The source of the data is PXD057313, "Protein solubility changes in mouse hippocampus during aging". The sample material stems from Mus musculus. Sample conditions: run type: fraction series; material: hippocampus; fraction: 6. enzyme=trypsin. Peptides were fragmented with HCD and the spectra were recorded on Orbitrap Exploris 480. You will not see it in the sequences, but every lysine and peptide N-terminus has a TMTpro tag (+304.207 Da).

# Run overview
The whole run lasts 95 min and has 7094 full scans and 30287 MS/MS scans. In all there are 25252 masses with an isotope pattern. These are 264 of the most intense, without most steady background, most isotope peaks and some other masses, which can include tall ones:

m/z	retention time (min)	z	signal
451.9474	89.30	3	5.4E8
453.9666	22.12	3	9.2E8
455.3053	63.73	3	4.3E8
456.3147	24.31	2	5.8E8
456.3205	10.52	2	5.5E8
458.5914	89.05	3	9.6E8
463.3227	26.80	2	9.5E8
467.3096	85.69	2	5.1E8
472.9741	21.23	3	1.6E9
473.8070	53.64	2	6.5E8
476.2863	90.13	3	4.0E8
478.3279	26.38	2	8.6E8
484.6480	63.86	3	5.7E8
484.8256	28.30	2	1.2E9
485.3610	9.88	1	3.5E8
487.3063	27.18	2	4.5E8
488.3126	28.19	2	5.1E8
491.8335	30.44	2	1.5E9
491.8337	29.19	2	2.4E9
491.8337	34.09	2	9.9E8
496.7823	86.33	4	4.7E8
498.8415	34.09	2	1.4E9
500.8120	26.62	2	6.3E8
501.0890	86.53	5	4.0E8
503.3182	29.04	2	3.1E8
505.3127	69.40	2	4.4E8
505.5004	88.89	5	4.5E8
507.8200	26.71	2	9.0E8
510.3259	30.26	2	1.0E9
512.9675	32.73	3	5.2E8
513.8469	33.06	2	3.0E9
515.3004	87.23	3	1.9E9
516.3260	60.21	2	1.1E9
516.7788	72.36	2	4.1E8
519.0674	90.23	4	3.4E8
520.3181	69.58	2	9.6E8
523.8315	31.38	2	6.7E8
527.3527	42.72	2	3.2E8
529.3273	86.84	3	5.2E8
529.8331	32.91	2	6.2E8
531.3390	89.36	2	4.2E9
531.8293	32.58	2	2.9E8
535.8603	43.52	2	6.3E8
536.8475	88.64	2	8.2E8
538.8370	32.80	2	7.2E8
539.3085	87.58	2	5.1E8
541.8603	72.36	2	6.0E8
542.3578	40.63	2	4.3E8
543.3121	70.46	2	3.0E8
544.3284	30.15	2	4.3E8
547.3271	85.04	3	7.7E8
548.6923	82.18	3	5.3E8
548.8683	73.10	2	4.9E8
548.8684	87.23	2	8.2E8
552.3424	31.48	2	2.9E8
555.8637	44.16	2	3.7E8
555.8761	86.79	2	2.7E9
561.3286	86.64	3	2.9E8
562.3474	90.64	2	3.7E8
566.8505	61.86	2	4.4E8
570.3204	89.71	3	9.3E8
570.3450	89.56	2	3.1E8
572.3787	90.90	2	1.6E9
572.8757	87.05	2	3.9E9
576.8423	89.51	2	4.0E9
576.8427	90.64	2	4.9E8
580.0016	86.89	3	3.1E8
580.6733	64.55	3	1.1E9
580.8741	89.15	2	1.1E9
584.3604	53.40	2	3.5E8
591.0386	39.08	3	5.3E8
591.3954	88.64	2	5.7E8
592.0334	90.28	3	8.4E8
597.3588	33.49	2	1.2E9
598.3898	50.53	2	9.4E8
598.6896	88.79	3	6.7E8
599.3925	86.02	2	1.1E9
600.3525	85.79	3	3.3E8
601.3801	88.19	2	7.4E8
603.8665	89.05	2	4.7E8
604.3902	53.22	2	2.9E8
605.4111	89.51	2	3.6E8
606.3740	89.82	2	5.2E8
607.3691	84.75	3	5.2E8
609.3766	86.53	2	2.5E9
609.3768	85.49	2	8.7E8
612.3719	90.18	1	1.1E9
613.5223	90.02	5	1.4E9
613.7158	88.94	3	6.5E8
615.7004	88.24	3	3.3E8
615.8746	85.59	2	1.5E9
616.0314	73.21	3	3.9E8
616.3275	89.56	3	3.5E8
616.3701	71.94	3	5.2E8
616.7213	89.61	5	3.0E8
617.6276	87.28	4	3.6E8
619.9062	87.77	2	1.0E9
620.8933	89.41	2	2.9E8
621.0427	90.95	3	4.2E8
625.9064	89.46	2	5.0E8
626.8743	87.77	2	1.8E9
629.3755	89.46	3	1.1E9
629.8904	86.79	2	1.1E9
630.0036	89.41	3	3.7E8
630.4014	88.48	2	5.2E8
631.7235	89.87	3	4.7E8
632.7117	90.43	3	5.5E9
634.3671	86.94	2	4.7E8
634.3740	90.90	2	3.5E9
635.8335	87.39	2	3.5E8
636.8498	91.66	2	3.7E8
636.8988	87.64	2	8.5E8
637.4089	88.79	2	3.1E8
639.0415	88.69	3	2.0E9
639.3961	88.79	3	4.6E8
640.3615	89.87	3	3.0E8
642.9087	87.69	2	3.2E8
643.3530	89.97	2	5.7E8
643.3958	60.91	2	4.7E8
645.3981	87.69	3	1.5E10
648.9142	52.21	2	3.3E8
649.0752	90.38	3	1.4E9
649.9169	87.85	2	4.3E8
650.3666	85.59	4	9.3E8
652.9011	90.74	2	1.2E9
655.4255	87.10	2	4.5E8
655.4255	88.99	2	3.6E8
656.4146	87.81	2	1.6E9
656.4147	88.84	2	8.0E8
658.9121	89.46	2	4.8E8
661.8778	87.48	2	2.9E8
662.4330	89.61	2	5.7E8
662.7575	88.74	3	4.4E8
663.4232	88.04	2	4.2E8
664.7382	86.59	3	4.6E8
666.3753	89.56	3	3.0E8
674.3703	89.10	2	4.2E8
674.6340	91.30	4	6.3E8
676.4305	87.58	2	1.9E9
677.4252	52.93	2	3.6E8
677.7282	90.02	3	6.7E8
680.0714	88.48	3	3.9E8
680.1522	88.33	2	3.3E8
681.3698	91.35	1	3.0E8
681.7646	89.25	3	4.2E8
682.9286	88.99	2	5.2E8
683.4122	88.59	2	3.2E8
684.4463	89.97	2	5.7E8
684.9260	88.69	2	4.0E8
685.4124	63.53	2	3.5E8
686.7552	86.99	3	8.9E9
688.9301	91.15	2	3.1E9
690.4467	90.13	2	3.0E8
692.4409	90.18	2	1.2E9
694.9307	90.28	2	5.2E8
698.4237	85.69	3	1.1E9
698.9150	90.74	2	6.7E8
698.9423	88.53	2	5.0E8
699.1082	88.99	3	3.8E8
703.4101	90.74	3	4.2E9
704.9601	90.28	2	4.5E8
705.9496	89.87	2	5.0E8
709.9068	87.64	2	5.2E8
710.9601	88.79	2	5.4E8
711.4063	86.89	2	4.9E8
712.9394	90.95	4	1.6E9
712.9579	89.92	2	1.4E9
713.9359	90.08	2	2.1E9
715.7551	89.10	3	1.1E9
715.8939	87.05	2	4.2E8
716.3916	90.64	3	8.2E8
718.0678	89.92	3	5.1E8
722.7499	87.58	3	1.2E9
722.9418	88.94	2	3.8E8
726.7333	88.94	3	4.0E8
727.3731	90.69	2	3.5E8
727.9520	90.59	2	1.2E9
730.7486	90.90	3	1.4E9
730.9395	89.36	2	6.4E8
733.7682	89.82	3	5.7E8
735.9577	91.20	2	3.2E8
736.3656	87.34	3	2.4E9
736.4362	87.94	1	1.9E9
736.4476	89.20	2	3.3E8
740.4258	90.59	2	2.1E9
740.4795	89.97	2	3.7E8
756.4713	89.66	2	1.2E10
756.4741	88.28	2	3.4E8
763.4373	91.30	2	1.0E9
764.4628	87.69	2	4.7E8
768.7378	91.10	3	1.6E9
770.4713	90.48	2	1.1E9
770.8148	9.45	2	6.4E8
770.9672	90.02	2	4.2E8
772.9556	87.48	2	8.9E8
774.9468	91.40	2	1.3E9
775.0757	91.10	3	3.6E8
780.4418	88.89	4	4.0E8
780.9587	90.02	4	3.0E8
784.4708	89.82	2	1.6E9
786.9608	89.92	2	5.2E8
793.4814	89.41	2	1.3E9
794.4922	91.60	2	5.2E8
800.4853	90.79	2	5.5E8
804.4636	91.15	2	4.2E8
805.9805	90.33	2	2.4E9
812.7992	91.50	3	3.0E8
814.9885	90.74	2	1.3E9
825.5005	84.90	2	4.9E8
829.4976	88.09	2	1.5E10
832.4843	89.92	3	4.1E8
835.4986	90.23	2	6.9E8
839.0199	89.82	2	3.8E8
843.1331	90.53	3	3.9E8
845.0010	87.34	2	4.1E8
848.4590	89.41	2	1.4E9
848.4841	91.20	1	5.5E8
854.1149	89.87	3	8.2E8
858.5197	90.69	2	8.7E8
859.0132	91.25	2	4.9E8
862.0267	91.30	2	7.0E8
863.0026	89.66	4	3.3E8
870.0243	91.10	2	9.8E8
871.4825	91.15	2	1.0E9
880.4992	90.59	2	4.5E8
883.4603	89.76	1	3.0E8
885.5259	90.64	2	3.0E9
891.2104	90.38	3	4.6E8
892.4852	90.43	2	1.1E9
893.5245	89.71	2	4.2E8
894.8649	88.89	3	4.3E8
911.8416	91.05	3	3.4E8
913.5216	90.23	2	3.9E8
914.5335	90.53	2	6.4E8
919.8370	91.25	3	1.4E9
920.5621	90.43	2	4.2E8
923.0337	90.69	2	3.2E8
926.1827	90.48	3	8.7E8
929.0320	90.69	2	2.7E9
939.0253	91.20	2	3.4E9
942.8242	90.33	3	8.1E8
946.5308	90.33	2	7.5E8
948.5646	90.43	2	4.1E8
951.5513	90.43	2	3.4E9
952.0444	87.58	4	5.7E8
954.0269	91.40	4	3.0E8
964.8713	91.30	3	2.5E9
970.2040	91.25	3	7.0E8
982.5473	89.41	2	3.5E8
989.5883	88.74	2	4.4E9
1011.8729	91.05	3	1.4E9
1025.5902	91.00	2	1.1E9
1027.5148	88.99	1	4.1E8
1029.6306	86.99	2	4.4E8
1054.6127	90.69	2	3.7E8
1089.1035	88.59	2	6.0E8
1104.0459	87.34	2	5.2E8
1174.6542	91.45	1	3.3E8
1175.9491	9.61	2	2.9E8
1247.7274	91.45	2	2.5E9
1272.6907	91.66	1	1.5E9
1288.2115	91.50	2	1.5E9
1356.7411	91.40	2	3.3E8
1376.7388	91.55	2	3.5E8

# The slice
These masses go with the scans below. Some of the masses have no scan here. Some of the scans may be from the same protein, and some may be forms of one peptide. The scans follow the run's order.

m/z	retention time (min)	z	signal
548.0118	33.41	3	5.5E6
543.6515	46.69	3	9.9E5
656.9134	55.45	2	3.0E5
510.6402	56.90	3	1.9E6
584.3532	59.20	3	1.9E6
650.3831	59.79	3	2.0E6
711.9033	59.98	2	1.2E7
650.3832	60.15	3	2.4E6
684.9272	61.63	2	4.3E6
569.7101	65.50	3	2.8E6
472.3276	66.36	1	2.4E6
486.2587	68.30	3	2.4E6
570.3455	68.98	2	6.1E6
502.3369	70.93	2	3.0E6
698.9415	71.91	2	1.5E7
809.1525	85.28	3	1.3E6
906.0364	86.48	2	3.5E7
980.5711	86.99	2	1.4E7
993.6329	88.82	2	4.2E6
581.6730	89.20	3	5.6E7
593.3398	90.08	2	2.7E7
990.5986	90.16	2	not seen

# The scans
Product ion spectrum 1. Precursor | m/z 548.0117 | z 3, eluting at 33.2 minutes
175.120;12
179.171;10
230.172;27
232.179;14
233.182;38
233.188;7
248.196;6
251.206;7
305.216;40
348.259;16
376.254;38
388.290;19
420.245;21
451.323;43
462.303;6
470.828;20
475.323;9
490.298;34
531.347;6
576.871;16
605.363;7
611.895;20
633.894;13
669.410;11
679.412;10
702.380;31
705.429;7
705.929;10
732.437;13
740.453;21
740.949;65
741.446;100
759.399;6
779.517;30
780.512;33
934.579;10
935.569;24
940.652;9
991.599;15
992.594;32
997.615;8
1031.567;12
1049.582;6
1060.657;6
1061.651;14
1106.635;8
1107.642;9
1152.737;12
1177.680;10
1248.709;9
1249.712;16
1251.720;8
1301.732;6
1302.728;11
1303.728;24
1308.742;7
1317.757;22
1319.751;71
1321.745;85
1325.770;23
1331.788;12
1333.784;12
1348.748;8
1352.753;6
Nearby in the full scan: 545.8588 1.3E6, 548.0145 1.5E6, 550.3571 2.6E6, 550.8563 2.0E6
First choice: ANPDGKK, probability 0.98
Source protein: RNA-binding protein Raly (Raly, Q64012)
Matched peaks:
mz,ion
451.323,y1 +K
940.652,y3 +GK
470.828,y3^2
1152.737,y5 +PD
576.871,y5^2
633.894,y6^2 +N
376.254,b1 +A
490.298,b2 +N
702.380,b4 +PD
759.399,b5 +G
348.259,a1
462.303,a2
305.216,cleaved tag

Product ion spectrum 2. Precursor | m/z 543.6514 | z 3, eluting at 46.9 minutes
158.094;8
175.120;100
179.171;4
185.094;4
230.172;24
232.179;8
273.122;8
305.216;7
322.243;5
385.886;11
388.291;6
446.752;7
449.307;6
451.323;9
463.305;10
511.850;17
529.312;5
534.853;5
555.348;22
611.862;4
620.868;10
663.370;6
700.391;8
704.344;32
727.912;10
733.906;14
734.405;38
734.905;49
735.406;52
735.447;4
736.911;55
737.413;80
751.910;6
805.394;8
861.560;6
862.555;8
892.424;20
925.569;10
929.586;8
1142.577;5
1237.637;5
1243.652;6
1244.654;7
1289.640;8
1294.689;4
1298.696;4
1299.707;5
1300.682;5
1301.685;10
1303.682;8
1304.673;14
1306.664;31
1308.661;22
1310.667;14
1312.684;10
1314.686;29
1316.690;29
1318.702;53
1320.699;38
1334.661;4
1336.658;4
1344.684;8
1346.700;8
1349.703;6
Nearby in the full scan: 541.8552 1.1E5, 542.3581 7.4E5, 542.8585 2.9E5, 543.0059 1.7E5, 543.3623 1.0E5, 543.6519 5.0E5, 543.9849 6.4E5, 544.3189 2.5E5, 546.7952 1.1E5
First choice: KSTPSMVDR, probability 0.99
Source protein: Tetratricopeptide repeat protein 39C (Ttc39c, Q8VE09)
Matched peaks:
mz,ion
175.120,y1 +R
704.344,y6
805.394,y7 +T
892.424,y8 +S
463.305,b3^2 +KST
555.348,b5^2 +PS
620.868,b6^2 +M
727.912,b8^2 +VD
158.094,y1-NH3
273.122,y2-NH3
611.862,b6-H2O^2
305.216,cleaved tag

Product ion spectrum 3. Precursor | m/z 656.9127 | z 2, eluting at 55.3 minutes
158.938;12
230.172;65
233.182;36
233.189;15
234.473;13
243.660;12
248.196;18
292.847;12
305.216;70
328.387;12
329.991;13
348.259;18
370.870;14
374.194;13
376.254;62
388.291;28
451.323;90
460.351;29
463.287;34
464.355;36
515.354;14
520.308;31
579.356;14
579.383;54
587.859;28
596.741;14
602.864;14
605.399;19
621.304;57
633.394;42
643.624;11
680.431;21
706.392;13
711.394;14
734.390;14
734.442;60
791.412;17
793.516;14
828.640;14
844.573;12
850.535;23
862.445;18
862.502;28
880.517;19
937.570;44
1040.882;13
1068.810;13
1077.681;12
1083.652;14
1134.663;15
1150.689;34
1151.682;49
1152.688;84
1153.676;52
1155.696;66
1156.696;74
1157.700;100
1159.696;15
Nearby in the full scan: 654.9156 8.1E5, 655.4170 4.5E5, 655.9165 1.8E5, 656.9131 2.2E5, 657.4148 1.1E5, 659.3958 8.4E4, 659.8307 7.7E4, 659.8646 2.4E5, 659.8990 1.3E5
First choice: ASGLTQK, probability 0.99
Source protein: Neurobeachin-like protein 2 (Nbeal2, Q6ZQA0)
Matched peaks:
mz,ion
451.323,y1 +K
579.383,y2 +Q
680.431,y3 +T
793.516,y4 +L
850.535,y5 +G
937.570,y6 +S
376.254,b1 +A
463.287,b2 +S
520.308,b3 +G
633.394,b4 +L
734.442,b5 +T
862.502,b6 +Q
348.259,a1
605.399,a4
305.216,cleaved tag

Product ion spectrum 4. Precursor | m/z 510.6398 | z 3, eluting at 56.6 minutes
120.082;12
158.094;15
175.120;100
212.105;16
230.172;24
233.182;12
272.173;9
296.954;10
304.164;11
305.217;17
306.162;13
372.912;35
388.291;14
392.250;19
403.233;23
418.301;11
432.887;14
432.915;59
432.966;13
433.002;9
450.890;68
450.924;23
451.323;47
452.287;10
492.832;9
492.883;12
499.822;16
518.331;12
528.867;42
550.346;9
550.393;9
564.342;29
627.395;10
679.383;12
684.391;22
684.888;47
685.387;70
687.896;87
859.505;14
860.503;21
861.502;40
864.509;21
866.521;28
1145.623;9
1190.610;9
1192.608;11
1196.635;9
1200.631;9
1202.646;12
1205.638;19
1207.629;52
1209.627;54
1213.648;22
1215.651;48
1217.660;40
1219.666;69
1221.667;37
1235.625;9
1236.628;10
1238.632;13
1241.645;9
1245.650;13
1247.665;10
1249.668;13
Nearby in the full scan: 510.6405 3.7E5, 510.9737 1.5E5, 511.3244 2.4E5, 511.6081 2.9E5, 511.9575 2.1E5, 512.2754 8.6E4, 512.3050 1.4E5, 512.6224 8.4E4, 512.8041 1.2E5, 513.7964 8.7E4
First choice: FKNEVER, probability 0.85; FKNELDR, probability 0.05
Source protein: Phosphatidylinositol-3,5-bisphosphate 3-phosphatase MTMR3 (Mtmr3, Q8K296)
Matched peaks, taking the likeliest candidate:
mz,ion
175.120,y1 +R
304.164,y2 +E
403.233,y3 +V
452.287,b1 +F
499.822,b3^2 +KN
564.342,b4^2 +E
158.094,y1-NH3
120.082,imm. F
305.217,cleaved tag

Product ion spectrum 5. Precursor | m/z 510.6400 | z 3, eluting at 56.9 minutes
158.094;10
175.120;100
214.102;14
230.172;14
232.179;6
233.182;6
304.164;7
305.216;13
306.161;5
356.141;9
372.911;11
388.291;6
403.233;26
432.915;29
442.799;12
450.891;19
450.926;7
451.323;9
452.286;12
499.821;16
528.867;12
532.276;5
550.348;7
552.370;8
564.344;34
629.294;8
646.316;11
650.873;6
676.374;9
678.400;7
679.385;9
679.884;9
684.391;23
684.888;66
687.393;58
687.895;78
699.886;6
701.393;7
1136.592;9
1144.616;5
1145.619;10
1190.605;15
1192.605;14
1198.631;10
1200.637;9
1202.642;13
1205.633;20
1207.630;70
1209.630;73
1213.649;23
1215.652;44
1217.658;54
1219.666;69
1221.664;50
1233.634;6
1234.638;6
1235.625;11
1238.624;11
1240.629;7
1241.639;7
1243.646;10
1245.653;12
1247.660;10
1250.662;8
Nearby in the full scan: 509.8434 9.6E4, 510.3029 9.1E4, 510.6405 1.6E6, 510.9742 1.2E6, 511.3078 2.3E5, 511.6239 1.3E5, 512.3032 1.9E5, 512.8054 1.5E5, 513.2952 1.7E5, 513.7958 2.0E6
Same precursor as scan 4 and at about the same time. Shared peaks include that scan's b1, b3^2, b4^2, y1, y2 and y3.
First choice: FKNEVER, probability 0.90; FKNELDR, probability 0.05
Source protein: Phosphatidylinositol-3,5-bisphosphate 3-phosphatase MTMR3 (Mtmr3, Q8K296)
Matched peaks, taking the likeliest candidate:
mz,ion
175.120,y1 +R
304.164,y2 +E
403.233,y3 +V
532.276,y4 +E
646.316,y5 +N
452.286,b1 +F
442.799,b2^2 +K
499.821,b3^2 +N
564.344,b4^2 +E
678.400,b6^2 +VE
158.094,y1-NH3
629.294,y5-NH3
305.216,cleaved tag

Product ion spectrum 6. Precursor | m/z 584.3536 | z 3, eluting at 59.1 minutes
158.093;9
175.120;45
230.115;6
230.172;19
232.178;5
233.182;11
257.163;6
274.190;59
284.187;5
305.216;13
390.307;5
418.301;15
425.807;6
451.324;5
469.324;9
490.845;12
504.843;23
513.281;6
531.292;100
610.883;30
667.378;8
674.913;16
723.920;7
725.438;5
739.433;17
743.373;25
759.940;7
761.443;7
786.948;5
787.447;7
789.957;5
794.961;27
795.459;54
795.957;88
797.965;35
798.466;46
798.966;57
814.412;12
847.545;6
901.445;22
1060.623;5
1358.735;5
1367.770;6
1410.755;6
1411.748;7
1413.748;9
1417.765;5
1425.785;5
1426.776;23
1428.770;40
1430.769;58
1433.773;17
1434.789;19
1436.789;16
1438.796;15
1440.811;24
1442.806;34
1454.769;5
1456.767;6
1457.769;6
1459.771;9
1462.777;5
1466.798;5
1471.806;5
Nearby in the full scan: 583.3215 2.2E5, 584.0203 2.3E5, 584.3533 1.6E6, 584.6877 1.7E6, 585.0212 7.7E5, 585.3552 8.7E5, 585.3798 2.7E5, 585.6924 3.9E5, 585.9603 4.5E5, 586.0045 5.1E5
First choice: LKSAPDQEVR, probability 0.99
Source protein: ADP-ribosylation factor-like protein 3 (Arl3, Q9WUL7)
Matched peaks:
mz,ion
175.120,y1 +R
274.190,y2 +V
531.292,y4 +QE
743.373,y6 +PD
814.412,y7 +A
901.445,y8 +S
667.378,y9^2 +K
418.301,b1 +L
425.807,b2^2 +K
469.324,b3^2 +S
504.843,b4^2 +A
610.883,b6^2 +PD
674.913,b7^2 +Q
739.433,b8^2 +E
158.093,y1-NH3
257.163,y2-NH3
513.281,y4-H2O
390.307,a1
305.216,cleaved tag

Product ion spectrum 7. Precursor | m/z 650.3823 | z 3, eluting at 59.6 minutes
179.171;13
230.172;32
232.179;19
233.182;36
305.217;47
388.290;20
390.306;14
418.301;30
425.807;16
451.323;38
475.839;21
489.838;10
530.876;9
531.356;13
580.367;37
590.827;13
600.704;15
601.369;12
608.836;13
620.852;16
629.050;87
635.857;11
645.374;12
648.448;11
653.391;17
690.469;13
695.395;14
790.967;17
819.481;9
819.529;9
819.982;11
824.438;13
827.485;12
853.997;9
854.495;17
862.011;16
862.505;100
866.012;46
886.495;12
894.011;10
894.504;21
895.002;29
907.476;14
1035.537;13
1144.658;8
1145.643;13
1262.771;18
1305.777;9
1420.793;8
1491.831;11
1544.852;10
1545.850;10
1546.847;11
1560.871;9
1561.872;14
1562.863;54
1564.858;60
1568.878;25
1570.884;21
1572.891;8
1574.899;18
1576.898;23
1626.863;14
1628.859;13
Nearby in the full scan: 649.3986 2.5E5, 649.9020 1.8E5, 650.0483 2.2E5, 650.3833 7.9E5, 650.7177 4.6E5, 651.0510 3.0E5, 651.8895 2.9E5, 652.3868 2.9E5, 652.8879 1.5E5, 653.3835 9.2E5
First choice: LKQM(+15.99)EDEK, probability 0.90
Source protein: Myosin-9 (Myh9, Q8VDD5)
Matched peaks:
mz,ion
451.323,y1 +K
580.367,y2 +E
695.395,y3 +D
824.438,y4 +E
418.301,b1 +L
425.807,b2^2 +K
489.838,b3^2 +Q
907.476,y5-CH4SO
1035.537,y6-CH4SO
1305.777,b6-CH4SO
390.306,a1
629.050,precursor-CH4SO^3
305.217,cleaved tag

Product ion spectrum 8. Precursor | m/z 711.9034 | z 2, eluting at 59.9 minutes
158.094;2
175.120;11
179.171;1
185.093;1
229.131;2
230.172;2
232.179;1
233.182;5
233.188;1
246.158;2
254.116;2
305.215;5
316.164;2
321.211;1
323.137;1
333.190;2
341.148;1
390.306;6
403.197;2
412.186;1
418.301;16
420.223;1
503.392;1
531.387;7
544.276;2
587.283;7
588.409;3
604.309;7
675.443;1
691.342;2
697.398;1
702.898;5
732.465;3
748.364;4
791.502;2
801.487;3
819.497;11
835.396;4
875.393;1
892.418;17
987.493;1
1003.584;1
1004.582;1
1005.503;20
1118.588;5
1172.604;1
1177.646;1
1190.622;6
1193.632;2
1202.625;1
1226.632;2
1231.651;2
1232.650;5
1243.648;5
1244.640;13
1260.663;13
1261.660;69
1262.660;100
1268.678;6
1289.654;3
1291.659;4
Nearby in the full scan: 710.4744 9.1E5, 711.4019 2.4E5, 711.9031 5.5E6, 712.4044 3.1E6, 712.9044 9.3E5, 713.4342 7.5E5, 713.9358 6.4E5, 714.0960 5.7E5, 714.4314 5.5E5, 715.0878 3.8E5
First choice: LLGSGSPSSSAR, probability 0.99
Source protein: Peripherin (Prph, P15331)
Matched peaks:
mz,ion
175.120,y1 +R
246.158,y2 +A
333.190,y3 +S
420.223,y4 +S
604.309,y6 +PS
691.342,y7 +S
748.364,y8 +G
835.396,y9 +S
892.418,y10 +G
1005.503,y11 +L
418.301,b1 +L
531.387,b2 +L
588.409,b3 +G
675.443,b4 +S
732.465,b5 +G
819.497,b6 +S
1003.584,b8 +PS
1177.646,b10 +SS
158.094,y1-NH3
229.131,y2-NH3
316.164,y3-NH3
403.197,y4-NH3
587.283,y6-NH3
875.393,y10-NH3
987.493,y11-H2O
801.487,b6-H2O
390.306,a1
503.392,a2
791.502,a6
702.898,precursor-H2O^2
305.215,cleaved tag
1004.582,b8 13C

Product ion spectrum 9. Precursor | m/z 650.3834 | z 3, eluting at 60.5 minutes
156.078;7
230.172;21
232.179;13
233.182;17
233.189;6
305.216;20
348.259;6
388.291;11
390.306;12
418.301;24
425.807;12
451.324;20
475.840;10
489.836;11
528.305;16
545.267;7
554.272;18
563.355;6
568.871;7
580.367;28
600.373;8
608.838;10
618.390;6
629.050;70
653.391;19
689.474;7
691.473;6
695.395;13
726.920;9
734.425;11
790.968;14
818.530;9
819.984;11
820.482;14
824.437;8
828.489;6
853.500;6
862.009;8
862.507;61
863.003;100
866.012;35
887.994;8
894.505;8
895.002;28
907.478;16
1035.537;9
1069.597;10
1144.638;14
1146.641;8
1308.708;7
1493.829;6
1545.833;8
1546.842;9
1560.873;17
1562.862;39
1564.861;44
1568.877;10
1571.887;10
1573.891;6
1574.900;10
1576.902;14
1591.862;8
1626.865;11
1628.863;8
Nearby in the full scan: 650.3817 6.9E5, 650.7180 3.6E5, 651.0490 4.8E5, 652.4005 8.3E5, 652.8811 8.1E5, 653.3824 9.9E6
Same precursor as scan 7. The peaks in common include scan 7's b1, b2^2, b3^2, y1, y2, y3 and y4.
First choice: LKQM(+15.99)EDEK, probability 0.90
Source protein: Myosin-9 (Myh9, Q8VDD5)
Matched peaks:
mz,ion
451.324,y1 +K
580.367,y2 +E
695.395,y3 +D
824.437,y4 +E
418.301,b1 +L
425.807,b2^2 +K
489.836,b3^2 +Q
563.355,b4^2 +M(+15.99)
907.478,y5-CH4SO
1035.537,y6-CH4SO
390.306,a1
629.050,precursor-CH4SO^3
305.216,cleaved tag

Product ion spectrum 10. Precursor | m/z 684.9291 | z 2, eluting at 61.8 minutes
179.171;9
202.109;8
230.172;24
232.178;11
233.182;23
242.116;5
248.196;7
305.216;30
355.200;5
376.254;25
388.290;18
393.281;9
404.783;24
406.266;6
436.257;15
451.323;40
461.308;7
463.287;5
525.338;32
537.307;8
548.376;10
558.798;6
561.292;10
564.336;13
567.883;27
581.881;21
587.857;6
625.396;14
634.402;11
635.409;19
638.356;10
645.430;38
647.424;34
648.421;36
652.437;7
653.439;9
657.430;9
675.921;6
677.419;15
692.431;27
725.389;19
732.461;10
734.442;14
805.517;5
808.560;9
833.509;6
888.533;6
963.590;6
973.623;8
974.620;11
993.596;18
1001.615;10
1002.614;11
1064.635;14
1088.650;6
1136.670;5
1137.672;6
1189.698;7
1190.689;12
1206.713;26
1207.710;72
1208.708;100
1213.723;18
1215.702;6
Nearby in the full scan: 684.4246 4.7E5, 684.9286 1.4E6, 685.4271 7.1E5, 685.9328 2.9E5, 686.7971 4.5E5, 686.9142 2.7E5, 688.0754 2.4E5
First choice: TGTLGPSK, probability 0.99
Source protein: Retinoic acid-induced protein 1 (Rai1, Q61818)
Matched peaks:
mz,ion
451.323,y1 +K
635.409,y3 +PS
692.431,y4 +G
805.517,y5 +L
963.590,y7 +GT
406.266,b1 +T
463.287,b2 +G
564.336,b3 +T
677.419,b4 +L
734.442,b5 +G
675.921,precursor-H2O^2
305.216,cleaved tag

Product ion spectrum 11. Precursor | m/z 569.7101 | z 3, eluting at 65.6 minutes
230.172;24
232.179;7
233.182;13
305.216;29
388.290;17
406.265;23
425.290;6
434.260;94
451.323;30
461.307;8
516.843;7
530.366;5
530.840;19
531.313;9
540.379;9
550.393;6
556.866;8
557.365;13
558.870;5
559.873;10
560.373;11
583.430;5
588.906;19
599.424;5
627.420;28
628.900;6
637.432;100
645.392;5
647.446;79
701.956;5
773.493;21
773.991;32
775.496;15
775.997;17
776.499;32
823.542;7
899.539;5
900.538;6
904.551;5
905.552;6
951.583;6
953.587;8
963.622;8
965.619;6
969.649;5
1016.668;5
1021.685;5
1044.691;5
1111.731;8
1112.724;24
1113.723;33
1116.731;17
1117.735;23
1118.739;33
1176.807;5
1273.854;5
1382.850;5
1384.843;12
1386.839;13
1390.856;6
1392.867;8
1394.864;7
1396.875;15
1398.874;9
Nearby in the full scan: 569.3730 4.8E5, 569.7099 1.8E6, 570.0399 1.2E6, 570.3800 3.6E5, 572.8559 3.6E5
First choice: EPPKPVK, probability 0.99
Source protein: MKIAA0044 protein (Ppp2r5c, Q6ZQK4)
Matched peaks:
mz,ion
451.323,y1 +K
550.393,y2 +V
647.446,y3 +P
540.379,y4^2 +K
1176.807,y5 +P
588.906,y5^2
1273.854,y6 +P
637.432,y6^2
425.290,y6^3
434.260,b1 +E
531.313,b2 +P
530.840,b4^2 +PK
628.900,b6^2 +PV
406.265,a1
627.420,internal-PPK
823.542,internal-PPKPV
305.216,cleaved tag

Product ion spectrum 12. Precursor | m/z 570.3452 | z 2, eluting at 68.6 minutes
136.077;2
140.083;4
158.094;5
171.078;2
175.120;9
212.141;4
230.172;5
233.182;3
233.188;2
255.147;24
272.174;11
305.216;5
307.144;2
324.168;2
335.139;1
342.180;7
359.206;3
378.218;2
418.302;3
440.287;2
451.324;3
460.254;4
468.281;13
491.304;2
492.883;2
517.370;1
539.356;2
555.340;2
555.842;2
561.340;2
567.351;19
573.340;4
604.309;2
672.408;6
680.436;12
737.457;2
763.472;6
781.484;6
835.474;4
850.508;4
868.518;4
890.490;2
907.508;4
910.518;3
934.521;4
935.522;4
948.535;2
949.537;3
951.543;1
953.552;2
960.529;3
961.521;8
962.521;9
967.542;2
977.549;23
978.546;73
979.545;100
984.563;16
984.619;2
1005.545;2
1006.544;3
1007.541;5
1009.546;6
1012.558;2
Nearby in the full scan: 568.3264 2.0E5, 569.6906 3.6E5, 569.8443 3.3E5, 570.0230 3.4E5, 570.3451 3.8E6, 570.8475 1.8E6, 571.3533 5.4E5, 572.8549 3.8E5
First choice: YVLTSPR, probability 0.99
Source protein: Coiled-coil domain-containing protein 177 (Ccdc177, Q3UHB8)
Matched peaks:
mz,ion
175.120,y1 +R
272.174,y2 +P
359.206,y3 +S
460.254,y4 +T
573.340,y5 +L
672.408,y6 +V
468.281,b1 +Y
567.351,b2 +V
680.436,b3 +L
781.484,b4 +T
868.518,b5 +S
158.094,y1-NH3
255.147,y2-NH3
342.180,y3-NH3
763.472,b4-H2O
850.508,b5-H2O
440.287,a1
539.356,a2
561.340,precursor-H2O^2
136.077,imm. Y
305.216,cleaved tag

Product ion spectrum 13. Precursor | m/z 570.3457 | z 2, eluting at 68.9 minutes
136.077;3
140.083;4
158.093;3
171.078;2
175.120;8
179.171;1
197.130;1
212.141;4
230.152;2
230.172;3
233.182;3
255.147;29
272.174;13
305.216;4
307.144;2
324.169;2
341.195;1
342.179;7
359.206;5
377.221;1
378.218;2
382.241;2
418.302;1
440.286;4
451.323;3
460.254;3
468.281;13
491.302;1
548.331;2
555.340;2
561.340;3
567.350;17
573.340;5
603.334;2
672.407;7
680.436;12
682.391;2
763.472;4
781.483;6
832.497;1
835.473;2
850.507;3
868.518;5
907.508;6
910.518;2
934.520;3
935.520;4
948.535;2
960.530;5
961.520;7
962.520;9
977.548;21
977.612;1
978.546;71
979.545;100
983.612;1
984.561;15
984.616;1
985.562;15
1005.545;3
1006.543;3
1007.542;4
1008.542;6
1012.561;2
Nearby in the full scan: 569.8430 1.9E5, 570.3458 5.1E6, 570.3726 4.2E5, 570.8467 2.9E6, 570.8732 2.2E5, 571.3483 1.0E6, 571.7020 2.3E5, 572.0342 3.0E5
The same precursor as scan 12 and at about the same time. Recurring here: that scan's b4, b5, y1, y2, y3, y4, y5 and y6.
First choice: YVLTSPR, probability 0.99
Source protein: Coiled-coil domain-containing protein 177 (Ccdc177, Q3UHB8)
Matched peaks:
mz,ion
175.120,y1 +R
272.174,y2 +P
359.206,y3 +S
460.254,y4 +T
573.340,y5 +L
672.407,y6 +V
468.281,b1 +Y
567.350,b2 +V
680.436,b3 +L
781.483,b4 +T
868.518,b5 +S
158.093,y1-NH3
255.147,y2-NH3
341.195,y3-H2O
342.179,y3-NH3
763.472,b4-H2O
850.507,b5-H2O
440.286,a1
561.340,precursor-H2O^2
136.077,imm. Y
305.216,cleaved tag

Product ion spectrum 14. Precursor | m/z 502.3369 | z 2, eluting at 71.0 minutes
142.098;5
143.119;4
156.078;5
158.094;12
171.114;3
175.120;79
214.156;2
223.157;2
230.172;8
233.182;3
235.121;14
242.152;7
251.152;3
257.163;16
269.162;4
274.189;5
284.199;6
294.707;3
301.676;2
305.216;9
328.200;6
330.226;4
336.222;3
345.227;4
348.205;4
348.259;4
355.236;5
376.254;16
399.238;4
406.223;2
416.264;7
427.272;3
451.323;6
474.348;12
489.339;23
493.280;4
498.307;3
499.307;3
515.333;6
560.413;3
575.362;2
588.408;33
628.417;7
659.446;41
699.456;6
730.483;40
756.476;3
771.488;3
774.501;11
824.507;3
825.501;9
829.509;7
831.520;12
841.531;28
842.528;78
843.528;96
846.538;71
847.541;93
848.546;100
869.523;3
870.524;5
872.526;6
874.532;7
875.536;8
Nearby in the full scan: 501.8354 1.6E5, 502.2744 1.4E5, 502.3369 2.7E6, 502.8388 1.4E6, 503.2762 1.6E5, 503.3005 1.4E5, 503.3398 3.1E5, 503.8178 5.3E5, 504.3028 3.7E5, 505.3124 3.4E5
First choice: ALVAAVR, probability 0.99
Source protein: Mevalonate kinase (Mvk, Q9R008)
Matched peaks:
mz,ion
175.120,y1 +R
274.189,y2 +V
345.227,y3 +A
416.264,y4 +A
515.333,y5 +V
628.417,y6 +L
376.254,b1 +A
489.339,b2 +L
588.408,b3 +V
659.446,b4 +A
730.483,b5 +A
158.094,y1-NH3
257.163,y2-NH3
328.200,y3-NH3
399.238,y4-NH3
498.307,y5-NH3
348.259,a1
560.413,a3
242.152,internal-VAA
284.199,internal-LVA
355.236,internal-LVAA
305.216,cleaved tag

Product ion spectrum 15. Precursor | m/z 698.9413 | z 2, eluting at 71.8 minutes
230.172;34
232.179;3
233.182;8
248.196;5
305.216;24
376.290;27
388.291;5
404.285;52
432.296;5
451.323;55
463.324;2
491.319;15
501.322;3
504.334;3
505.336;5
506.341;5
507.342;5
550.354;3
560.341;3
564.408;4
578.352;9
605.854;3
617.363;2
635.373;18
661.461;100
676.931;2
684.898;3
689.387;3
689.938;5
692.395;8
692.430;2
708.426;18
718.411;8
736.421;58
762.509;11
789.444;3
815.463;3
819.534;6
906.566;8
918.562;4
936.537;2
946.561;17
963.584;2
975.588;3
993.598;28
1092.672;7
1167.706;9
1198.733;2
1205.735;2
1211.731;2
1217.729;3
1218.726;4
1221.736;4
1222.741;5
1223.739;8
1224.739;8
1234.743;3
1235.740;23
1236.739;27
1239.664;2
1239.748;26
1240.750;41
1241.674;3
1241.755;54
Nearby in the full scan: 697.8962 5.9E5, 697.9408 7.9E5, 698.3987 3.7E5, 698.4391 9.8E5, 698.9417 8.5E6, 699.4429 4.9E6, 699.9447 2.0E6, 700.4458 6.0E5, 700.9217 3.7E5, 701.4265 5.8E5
First choice: VSSGTPIK, probability 0.99
Source protein: Gamma-adducin (Add3, Q9QYB5)
Matched peaks:
mz,ion
451.323,y1 +K
564.408,y2 +I
661.461,y3 +P
762.509,y4 +T
819.534,y5 +G
906.566,y6 +S
993.598,y7 +S
404.285,b1 +V
491.319,b2 +S
578.352,b3 +S
635.373,b4 +G
736.421,b5 +T
946.561,b7 +PI
975.588,y7-H2O
560.341,b3-H2O
617.363,b4-H2O
718.411,b5-H2O
815.463,b6-H2O
376.290,a1
463.324,a2
550.354,a3
708.426,a5
918.562,a7
689.938,precursor-H2O^2
305.216,cleaved tag

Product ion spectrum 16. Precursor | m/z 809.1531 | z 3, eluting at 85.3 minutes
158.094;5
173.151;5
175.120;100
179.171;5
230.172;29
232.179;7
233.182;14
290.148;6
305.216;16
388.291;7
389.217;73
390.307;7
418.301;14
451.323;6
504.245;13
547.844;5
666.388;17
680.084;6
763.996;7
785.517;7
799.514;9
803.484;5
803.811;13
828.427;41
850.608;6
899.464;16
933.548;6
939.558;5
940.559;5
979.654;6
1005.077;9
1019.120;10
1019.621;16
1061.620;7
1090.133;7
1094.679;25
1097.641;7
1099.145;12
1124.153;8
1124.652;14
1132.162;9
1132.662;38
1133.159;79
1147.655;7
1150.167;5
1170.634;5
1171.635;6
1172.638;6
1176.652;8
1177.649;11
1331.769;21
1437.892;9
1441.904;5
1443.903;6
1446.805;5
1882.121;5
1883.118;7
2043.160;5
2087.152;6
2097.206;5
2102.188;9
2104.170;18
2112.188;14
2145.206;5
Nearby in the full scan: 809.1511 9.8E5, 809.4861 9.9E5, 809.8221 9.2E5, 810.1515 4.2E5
First choice: LKEDKAPQVDVDR, probability 0.99
Source protein: Glycine--tRNA ligase (Gars1, Q9CZD3)
Matched peaks:
mz,ion
175.120,y1 +R
290.148,y2 +D
389.217,y3 +V
504.245,y4 +D
828.427,y7 +PQV
899.464,y8 +A
1331.769,y9 +K
666.388,y9^2
1446.805,y10 +D
418.301,b1 +L
850.608,b2 +K
979.654,b3 +E
1094.679,b4 +D
547.844,b4^2
763.996,b5^2 +K
799.514,b6^2 +A
1019.120,b10^2
158.094,y1-NH3
390.307,a1
803.484,precursor-NH3^3
305.216,cleaved tag
803.811,precursor-NH3^3 13C
1019.621,b10^2 13C

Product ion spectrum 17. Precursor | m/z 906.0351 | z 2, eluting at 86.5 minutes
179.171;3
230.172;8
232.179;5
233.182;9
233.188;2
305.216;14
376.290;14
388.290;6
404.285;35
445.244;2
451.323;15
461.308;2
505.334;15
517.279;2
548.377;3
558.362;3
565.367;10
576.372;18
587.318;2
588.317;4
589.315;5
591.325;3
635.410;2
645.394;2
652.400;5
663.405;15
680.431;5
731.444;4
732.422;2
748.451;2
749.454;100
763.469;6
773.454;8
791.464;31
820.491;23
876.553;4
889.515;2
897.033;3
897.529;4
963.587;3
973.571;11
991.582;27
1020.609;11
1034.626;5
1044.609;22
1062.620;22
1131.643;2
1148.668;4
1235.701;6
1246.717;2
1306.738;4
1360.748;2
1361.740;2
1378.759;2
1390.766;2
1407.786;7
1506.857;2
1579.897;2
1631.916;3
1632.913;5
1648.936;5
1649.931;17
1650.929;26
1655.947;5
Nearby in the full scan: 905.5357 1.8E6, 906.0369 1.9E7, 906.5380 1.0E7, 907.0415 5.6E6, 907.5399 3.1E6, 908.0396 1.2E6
First choice: VTASQLSAPSNK, probability 0.99
Source protein: Serine/threonine-protein kinase MRCK alpha (Cdc42bpa, Q3UU96)
Matched peaks:
mz,ion
451.323,y1 +K
565.367,y2 +N
652.400,y3 +S
749.454,y4 +P
820.491,y5 +A
1020.609,y7 +LS
1148.668,y8 +Q
1235.701,y9 +S
1306.738,y10 +A
1407.786,y11 +T
404.285,b1 +V
505.334,b2 +T
576.372,b3 +A
663.405,b4 +S
791.464,b5 +Q
991.582,b7 +LS
1062.620,b8 +A
1246.717,b10 +PS
1360.748,b11 +N
731.444,y4-H2O
732.422,y4-NH3
889.515,y6-H2O
1131.643,y8-NH3
1390.766,y11-NH3
558.362,b3-H2O
645.394,b4-H2O
773.454,b5-H2O
973.571,b7-H2O
1044.609,b8-H2O
376.290,a1
548.377,a3
635.410,a4
763.469,a5
963.587,a7
1034.626,a8
897.033,precursor-H2O^2
897.529,precursor-NH3^2
305.216,cleaved tag
1361.740,b11 13C

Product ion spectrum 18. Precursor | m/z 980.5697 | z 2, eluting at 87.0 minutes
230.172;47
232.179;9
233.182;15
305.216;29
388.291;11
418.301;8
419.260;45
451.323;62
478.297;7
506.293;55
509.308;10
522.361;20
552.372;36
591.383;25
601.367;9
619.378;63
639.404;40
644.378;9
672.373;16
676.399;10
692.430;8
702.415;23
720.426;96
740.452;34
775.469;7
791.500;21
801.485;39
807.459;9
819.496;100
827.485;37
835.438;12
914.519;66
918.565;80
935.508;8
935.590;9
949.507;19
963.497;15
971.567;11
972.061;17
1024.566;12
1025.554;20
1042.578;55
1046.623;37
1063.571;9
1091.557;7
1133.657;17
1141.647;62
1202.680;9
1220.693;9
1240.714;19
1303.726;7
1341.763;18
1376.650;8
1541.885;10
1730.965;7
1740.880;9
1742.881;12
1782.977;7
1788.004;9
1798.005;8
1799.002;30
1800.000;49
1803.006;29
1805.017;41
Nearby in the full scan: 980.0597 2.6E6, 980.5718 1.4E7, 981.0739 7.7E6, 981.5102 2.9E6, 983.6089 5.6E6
First choice: NSLTVVQSSTSTK, probability 0.99
Source protein: MKIAA0044 protein (Ppp2r5c, Q6ZQK4)
Matched peaks:
mz,ion
451.323,y1 +K
552.372,y2 +T
639.404,y3 +S
740.452,y4 +T
827.485,y5 +S
914.519,y6 +S
1042.578,y7 +Q
1141.647,y8 +V
1240.714,y9 +V
1341.763,y10 +T
1541.885,y12 +SL
419.260,b1 +N
506.293,b2 +S
619.378,b3 +L
720.426,b4 +T
819.496,b5 +V
918.565,b6 +V
1046.623,b7 +Q
1133.657,b8 +S
1220.693,b9 +S
1024.566,y7-H2O
1025.554,y7-NH3
601.367,b3-H2O
702.415,b4-H2O
801.485,b5-H2O
1202.680,b9-H2O
1303.726,b10-H2O
478.297,a2
591.383,a3
692.430,a4
791.500,a5
971.567,precursor-H2O^2
972.061,precursor-NH3^2
305.216,cleaved tag
Apparently also in the isolation window: GFYYQQM(+15.99)SDAK, charge 2, m/z 981.51; its peaks: b2 509.308, y2 522.361, b3 672.373, b4 835.438, b5 963.497, b6 1091.557

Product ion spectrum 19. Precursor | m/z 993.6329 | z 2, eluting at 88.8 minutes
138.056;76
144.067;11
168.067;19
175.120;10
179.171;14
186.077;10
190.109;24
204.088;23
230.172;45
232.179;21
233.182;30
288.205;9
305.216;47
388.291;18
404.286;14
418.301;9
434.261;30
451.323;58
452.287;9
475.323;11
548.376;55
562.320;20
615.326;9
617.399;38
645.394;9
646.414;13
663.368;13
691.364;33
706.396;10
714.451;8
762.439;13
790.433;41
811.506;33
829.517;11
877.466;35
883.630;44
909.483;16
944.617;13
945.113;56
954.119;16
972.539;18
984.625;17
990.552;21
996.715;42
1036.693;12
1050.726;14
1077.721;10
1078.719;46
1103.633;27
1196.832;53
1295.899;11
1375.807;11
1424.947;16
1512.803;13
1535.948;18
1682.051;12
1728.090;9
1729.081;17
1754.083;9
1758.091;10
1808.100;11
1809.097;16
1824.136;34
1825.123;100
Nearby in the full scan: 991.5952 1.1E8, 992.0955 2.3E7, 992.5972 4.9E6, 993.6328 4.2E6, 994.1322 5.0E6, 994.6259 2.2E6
First choice: EQEVSILKK, probability 0.95
Source protein: Myosin-9 (Myh9, Q8VDD5)
Matched peaks:
mz,ion
451.323,y1 +K
883.630,y2 +K
996.715,y3 +L
1196.832,y5 +SI
1295.899,y6 +V
1424.947,y7 +E
434.261,b1 +E
562.320,b2 +Q
691.364,b3 +E
790.433,b4 +V
877.466,b5 +S
990.552,b6 +I
1103.633,b7 +L
1535.948,b8 +K
972.539,b6-H2O
663.368,a3
762.439,a4
984.625,precursor-H2O^2
305.216,cleaved tag

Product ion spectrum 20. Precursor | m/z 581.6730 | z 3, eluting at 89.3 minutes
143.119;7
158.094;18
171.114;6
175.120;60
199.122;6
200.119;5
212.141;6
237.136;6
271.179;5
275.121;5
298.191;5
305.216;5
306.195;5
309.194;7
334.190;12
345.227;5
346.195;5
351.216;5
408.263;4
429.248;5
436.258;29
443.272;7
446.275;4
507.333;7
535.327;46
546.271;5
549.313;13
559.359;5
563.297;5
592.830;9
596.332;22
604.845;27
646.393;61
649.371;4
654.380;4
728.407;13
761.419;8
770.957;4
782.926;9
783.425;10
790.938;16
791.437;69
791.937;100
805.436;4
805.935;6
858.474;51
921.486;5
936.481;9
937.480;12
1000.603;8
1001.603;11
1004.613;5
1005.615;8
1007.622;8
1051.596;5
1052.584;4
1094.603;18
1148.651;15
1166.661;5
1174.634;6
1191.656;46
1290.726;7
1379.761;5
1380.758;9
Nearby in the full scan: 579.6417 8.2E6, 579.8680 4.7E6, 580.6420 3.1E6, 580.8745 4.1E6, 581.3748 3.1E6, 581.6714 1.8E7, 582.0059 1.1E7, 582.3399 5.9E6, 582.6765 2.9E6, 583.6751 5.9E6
First choice: MVPPRPDSLTGLR, probability 0.99
Source protein: Plakophilin-4 (Pkp4, Q68FH0)
Matched peaks:
mz,ion
175.120,y1 +R
345.227,y3 +GL
446.275,y4 +T
559.359,y5 +L
646.393,y6 +S
761.419,y7 +D
858.474,y8 +P
604.845,y11^2 +PPR
654.380,y12^2 +V
436.258,b1 +M
535.327,b2 +V
443.272,b5^2 +PPR
549.313,b7^2 +PD
592.830,b8^2 +S
649.371,b9^2 +L
728.407,b11^2 +TG
158.094,y1-NH3
271.179,y2-NH3
429.248,y4-NH3
1094.603,y10-NH3
1191.656,y11-NH3
596.332,y11-NH3^2
1290.726,y12-NH3
408.263,a1
507.333,a2
143.119,internal-GL-CO
171.114,internal-GL
351.216,internal-PPR
563.297,internal-PPRPD
305.216,cleaved tag

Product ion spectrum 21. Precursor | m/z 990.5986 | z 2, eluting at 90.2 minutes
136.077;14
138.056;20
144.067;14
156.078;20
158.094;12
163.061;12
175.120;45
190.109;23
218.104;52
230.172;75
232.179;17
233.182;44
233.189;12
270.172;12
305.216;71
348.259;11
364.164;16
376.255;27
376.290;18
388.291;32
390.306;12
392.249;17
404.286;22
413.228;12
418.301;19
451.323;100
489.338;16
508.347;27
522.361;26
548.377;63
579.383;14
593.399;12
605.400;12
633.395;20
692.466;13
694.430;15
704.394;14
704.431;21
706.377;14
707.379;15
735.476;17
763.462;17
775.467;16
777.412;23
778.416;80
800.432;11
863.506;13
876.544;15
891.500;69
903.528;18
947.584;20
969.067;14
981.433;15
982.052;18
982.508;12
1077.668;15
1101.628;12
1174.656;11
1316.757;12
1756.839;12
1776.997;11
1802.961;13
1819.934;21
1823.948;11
First choice: GTGIAAQTAGIAAAAK, probability 0.99
Source protein: Small ribosomal subunit protein uS11m (Mrps11, Q9DCA2)
Matched peaks:
mz,ion
451.323,y1 +K
522.361,y2 +A
593.399,y3 +A
735.476,y5 +AA
1077.668,y9
633.395,b4
704.431,b5 +A
775.467,b6 +A
903.528,b7 +Q
1316.757,b12
605.400,a4
305.216,cleaved tag

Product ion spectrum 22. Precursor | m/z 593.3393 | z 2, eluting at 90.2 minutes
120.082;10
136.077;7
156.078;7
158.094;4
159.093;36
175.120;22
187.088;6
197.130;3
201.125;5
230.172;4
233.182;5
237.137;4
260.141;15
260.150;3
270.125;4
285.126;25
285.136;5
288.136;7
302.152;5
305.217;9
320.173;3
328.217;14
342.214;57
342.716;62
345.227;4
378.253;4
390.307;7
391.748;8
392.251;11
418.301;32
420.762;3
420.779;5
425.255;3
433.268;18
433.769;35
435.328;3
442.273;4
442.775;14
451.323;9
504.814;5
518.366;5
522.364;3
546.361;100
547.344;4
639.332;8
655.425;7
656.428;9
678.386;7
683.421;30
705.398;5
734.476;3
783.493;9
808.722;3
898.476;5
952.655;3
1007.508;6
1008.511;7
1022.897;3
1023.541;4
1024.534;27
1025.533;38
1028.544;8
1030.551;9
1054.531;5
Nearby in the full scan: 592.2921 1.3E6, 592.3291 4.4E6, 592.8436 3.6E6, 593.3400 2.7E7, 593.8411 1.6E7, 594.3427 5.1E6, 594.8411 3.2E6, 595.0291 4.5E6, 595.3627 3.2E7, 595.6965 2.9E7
First choice: LEMYGIR, probability 0.90
Source protein: FERM, ARHGEF and pleckstrin domain-containing protein 1 (Farp1, F8VPU2) (or a close relative)
Matched peaks:
mz,ion
175.120,y1 +R
345.227,y3 +GI
639.332,y5 +MY
320.173,y5^2
418.301,b1 +L
547.344,b2 +E
678.386,b3 +M
898.476,b5 +YG
158.094,y1-NH3
390.307,a1
136.077,imm. Y
305.217,cleaved tag

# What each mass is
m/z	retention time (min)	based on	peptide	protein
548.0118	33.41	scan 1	ANPDGKK	Raly
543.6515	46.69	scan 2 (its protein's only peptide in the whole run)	KSTPSMVDR	Ttc39c (rests on one peptide)
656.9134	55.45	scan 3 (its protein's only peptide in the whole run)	ASGLTQK	Nbeal2 (rests on one peptide)
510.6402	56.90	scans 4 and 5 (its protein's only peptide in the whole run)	FKNEVER	Mtmr3 (rests on one peptide)
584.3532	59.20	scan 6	LKSAPDQEVR	Arl3
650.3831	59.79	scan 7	LKQM(+15.99)EDEK	Myh9
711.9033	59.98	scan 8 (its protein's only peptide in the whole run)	LLGSGSPSSSAR	Prph (rests on one peptide)
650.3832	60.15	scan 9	LKQM(+15.99)EDEK	Myh9
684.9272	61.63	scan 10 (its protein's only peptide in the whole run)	TGTLGPSK	Rai1 (rests on one peptide)
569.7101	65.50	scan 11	EPPKPVK	Ppp2r5c
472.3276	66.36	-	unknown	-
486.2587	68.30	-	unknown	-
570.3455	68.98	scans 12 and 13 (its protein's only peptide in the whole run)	YVLTSPR	Ccdc177 (rests on one peptide)
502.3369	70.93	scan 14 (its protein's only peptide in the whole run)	ALVAAVR	Mvk (rests on one peptide)
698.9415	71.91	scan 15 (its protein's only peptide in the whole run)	VSSGTPIK	Add3 (rests on one peptide)
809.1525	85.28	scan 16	LKEDKAPQVDVDR	Gars1
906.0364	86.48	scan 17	VTASQLSAPSNK	Cdc42bpa
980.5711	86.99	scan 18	NSLTVVQSSTSTK	Ppp2r5c
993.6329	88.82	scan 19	EQEVSILKK	Myh9
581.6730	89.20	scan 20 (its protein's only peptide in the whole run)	MVPPRPDSLTGLR	Pkp4 (rests on one peptide)
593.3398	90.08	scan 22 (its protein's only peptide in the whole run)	LEMYGIR	Farp1 (or a close relative) (rests on one peptide)
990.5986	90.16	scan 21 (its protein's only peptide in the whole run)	GTGIAAQTAGIAAAAK	Mrps11 (rests on one peptide)

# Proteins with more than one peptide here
- Scans 7, 9 and 19: 2 peptides of Myosin-9 (Myh9, Q8VDD5). These scans cover residues 1166-1174 and 1331-1338 of its 1960 residues.
- Scans 11 and 18: 2 peptides of MKIAA0044 protein (Ppp2r5c, Q6ZQK4). These scans cover residues 27-33 and 54-66 of its 458 residues.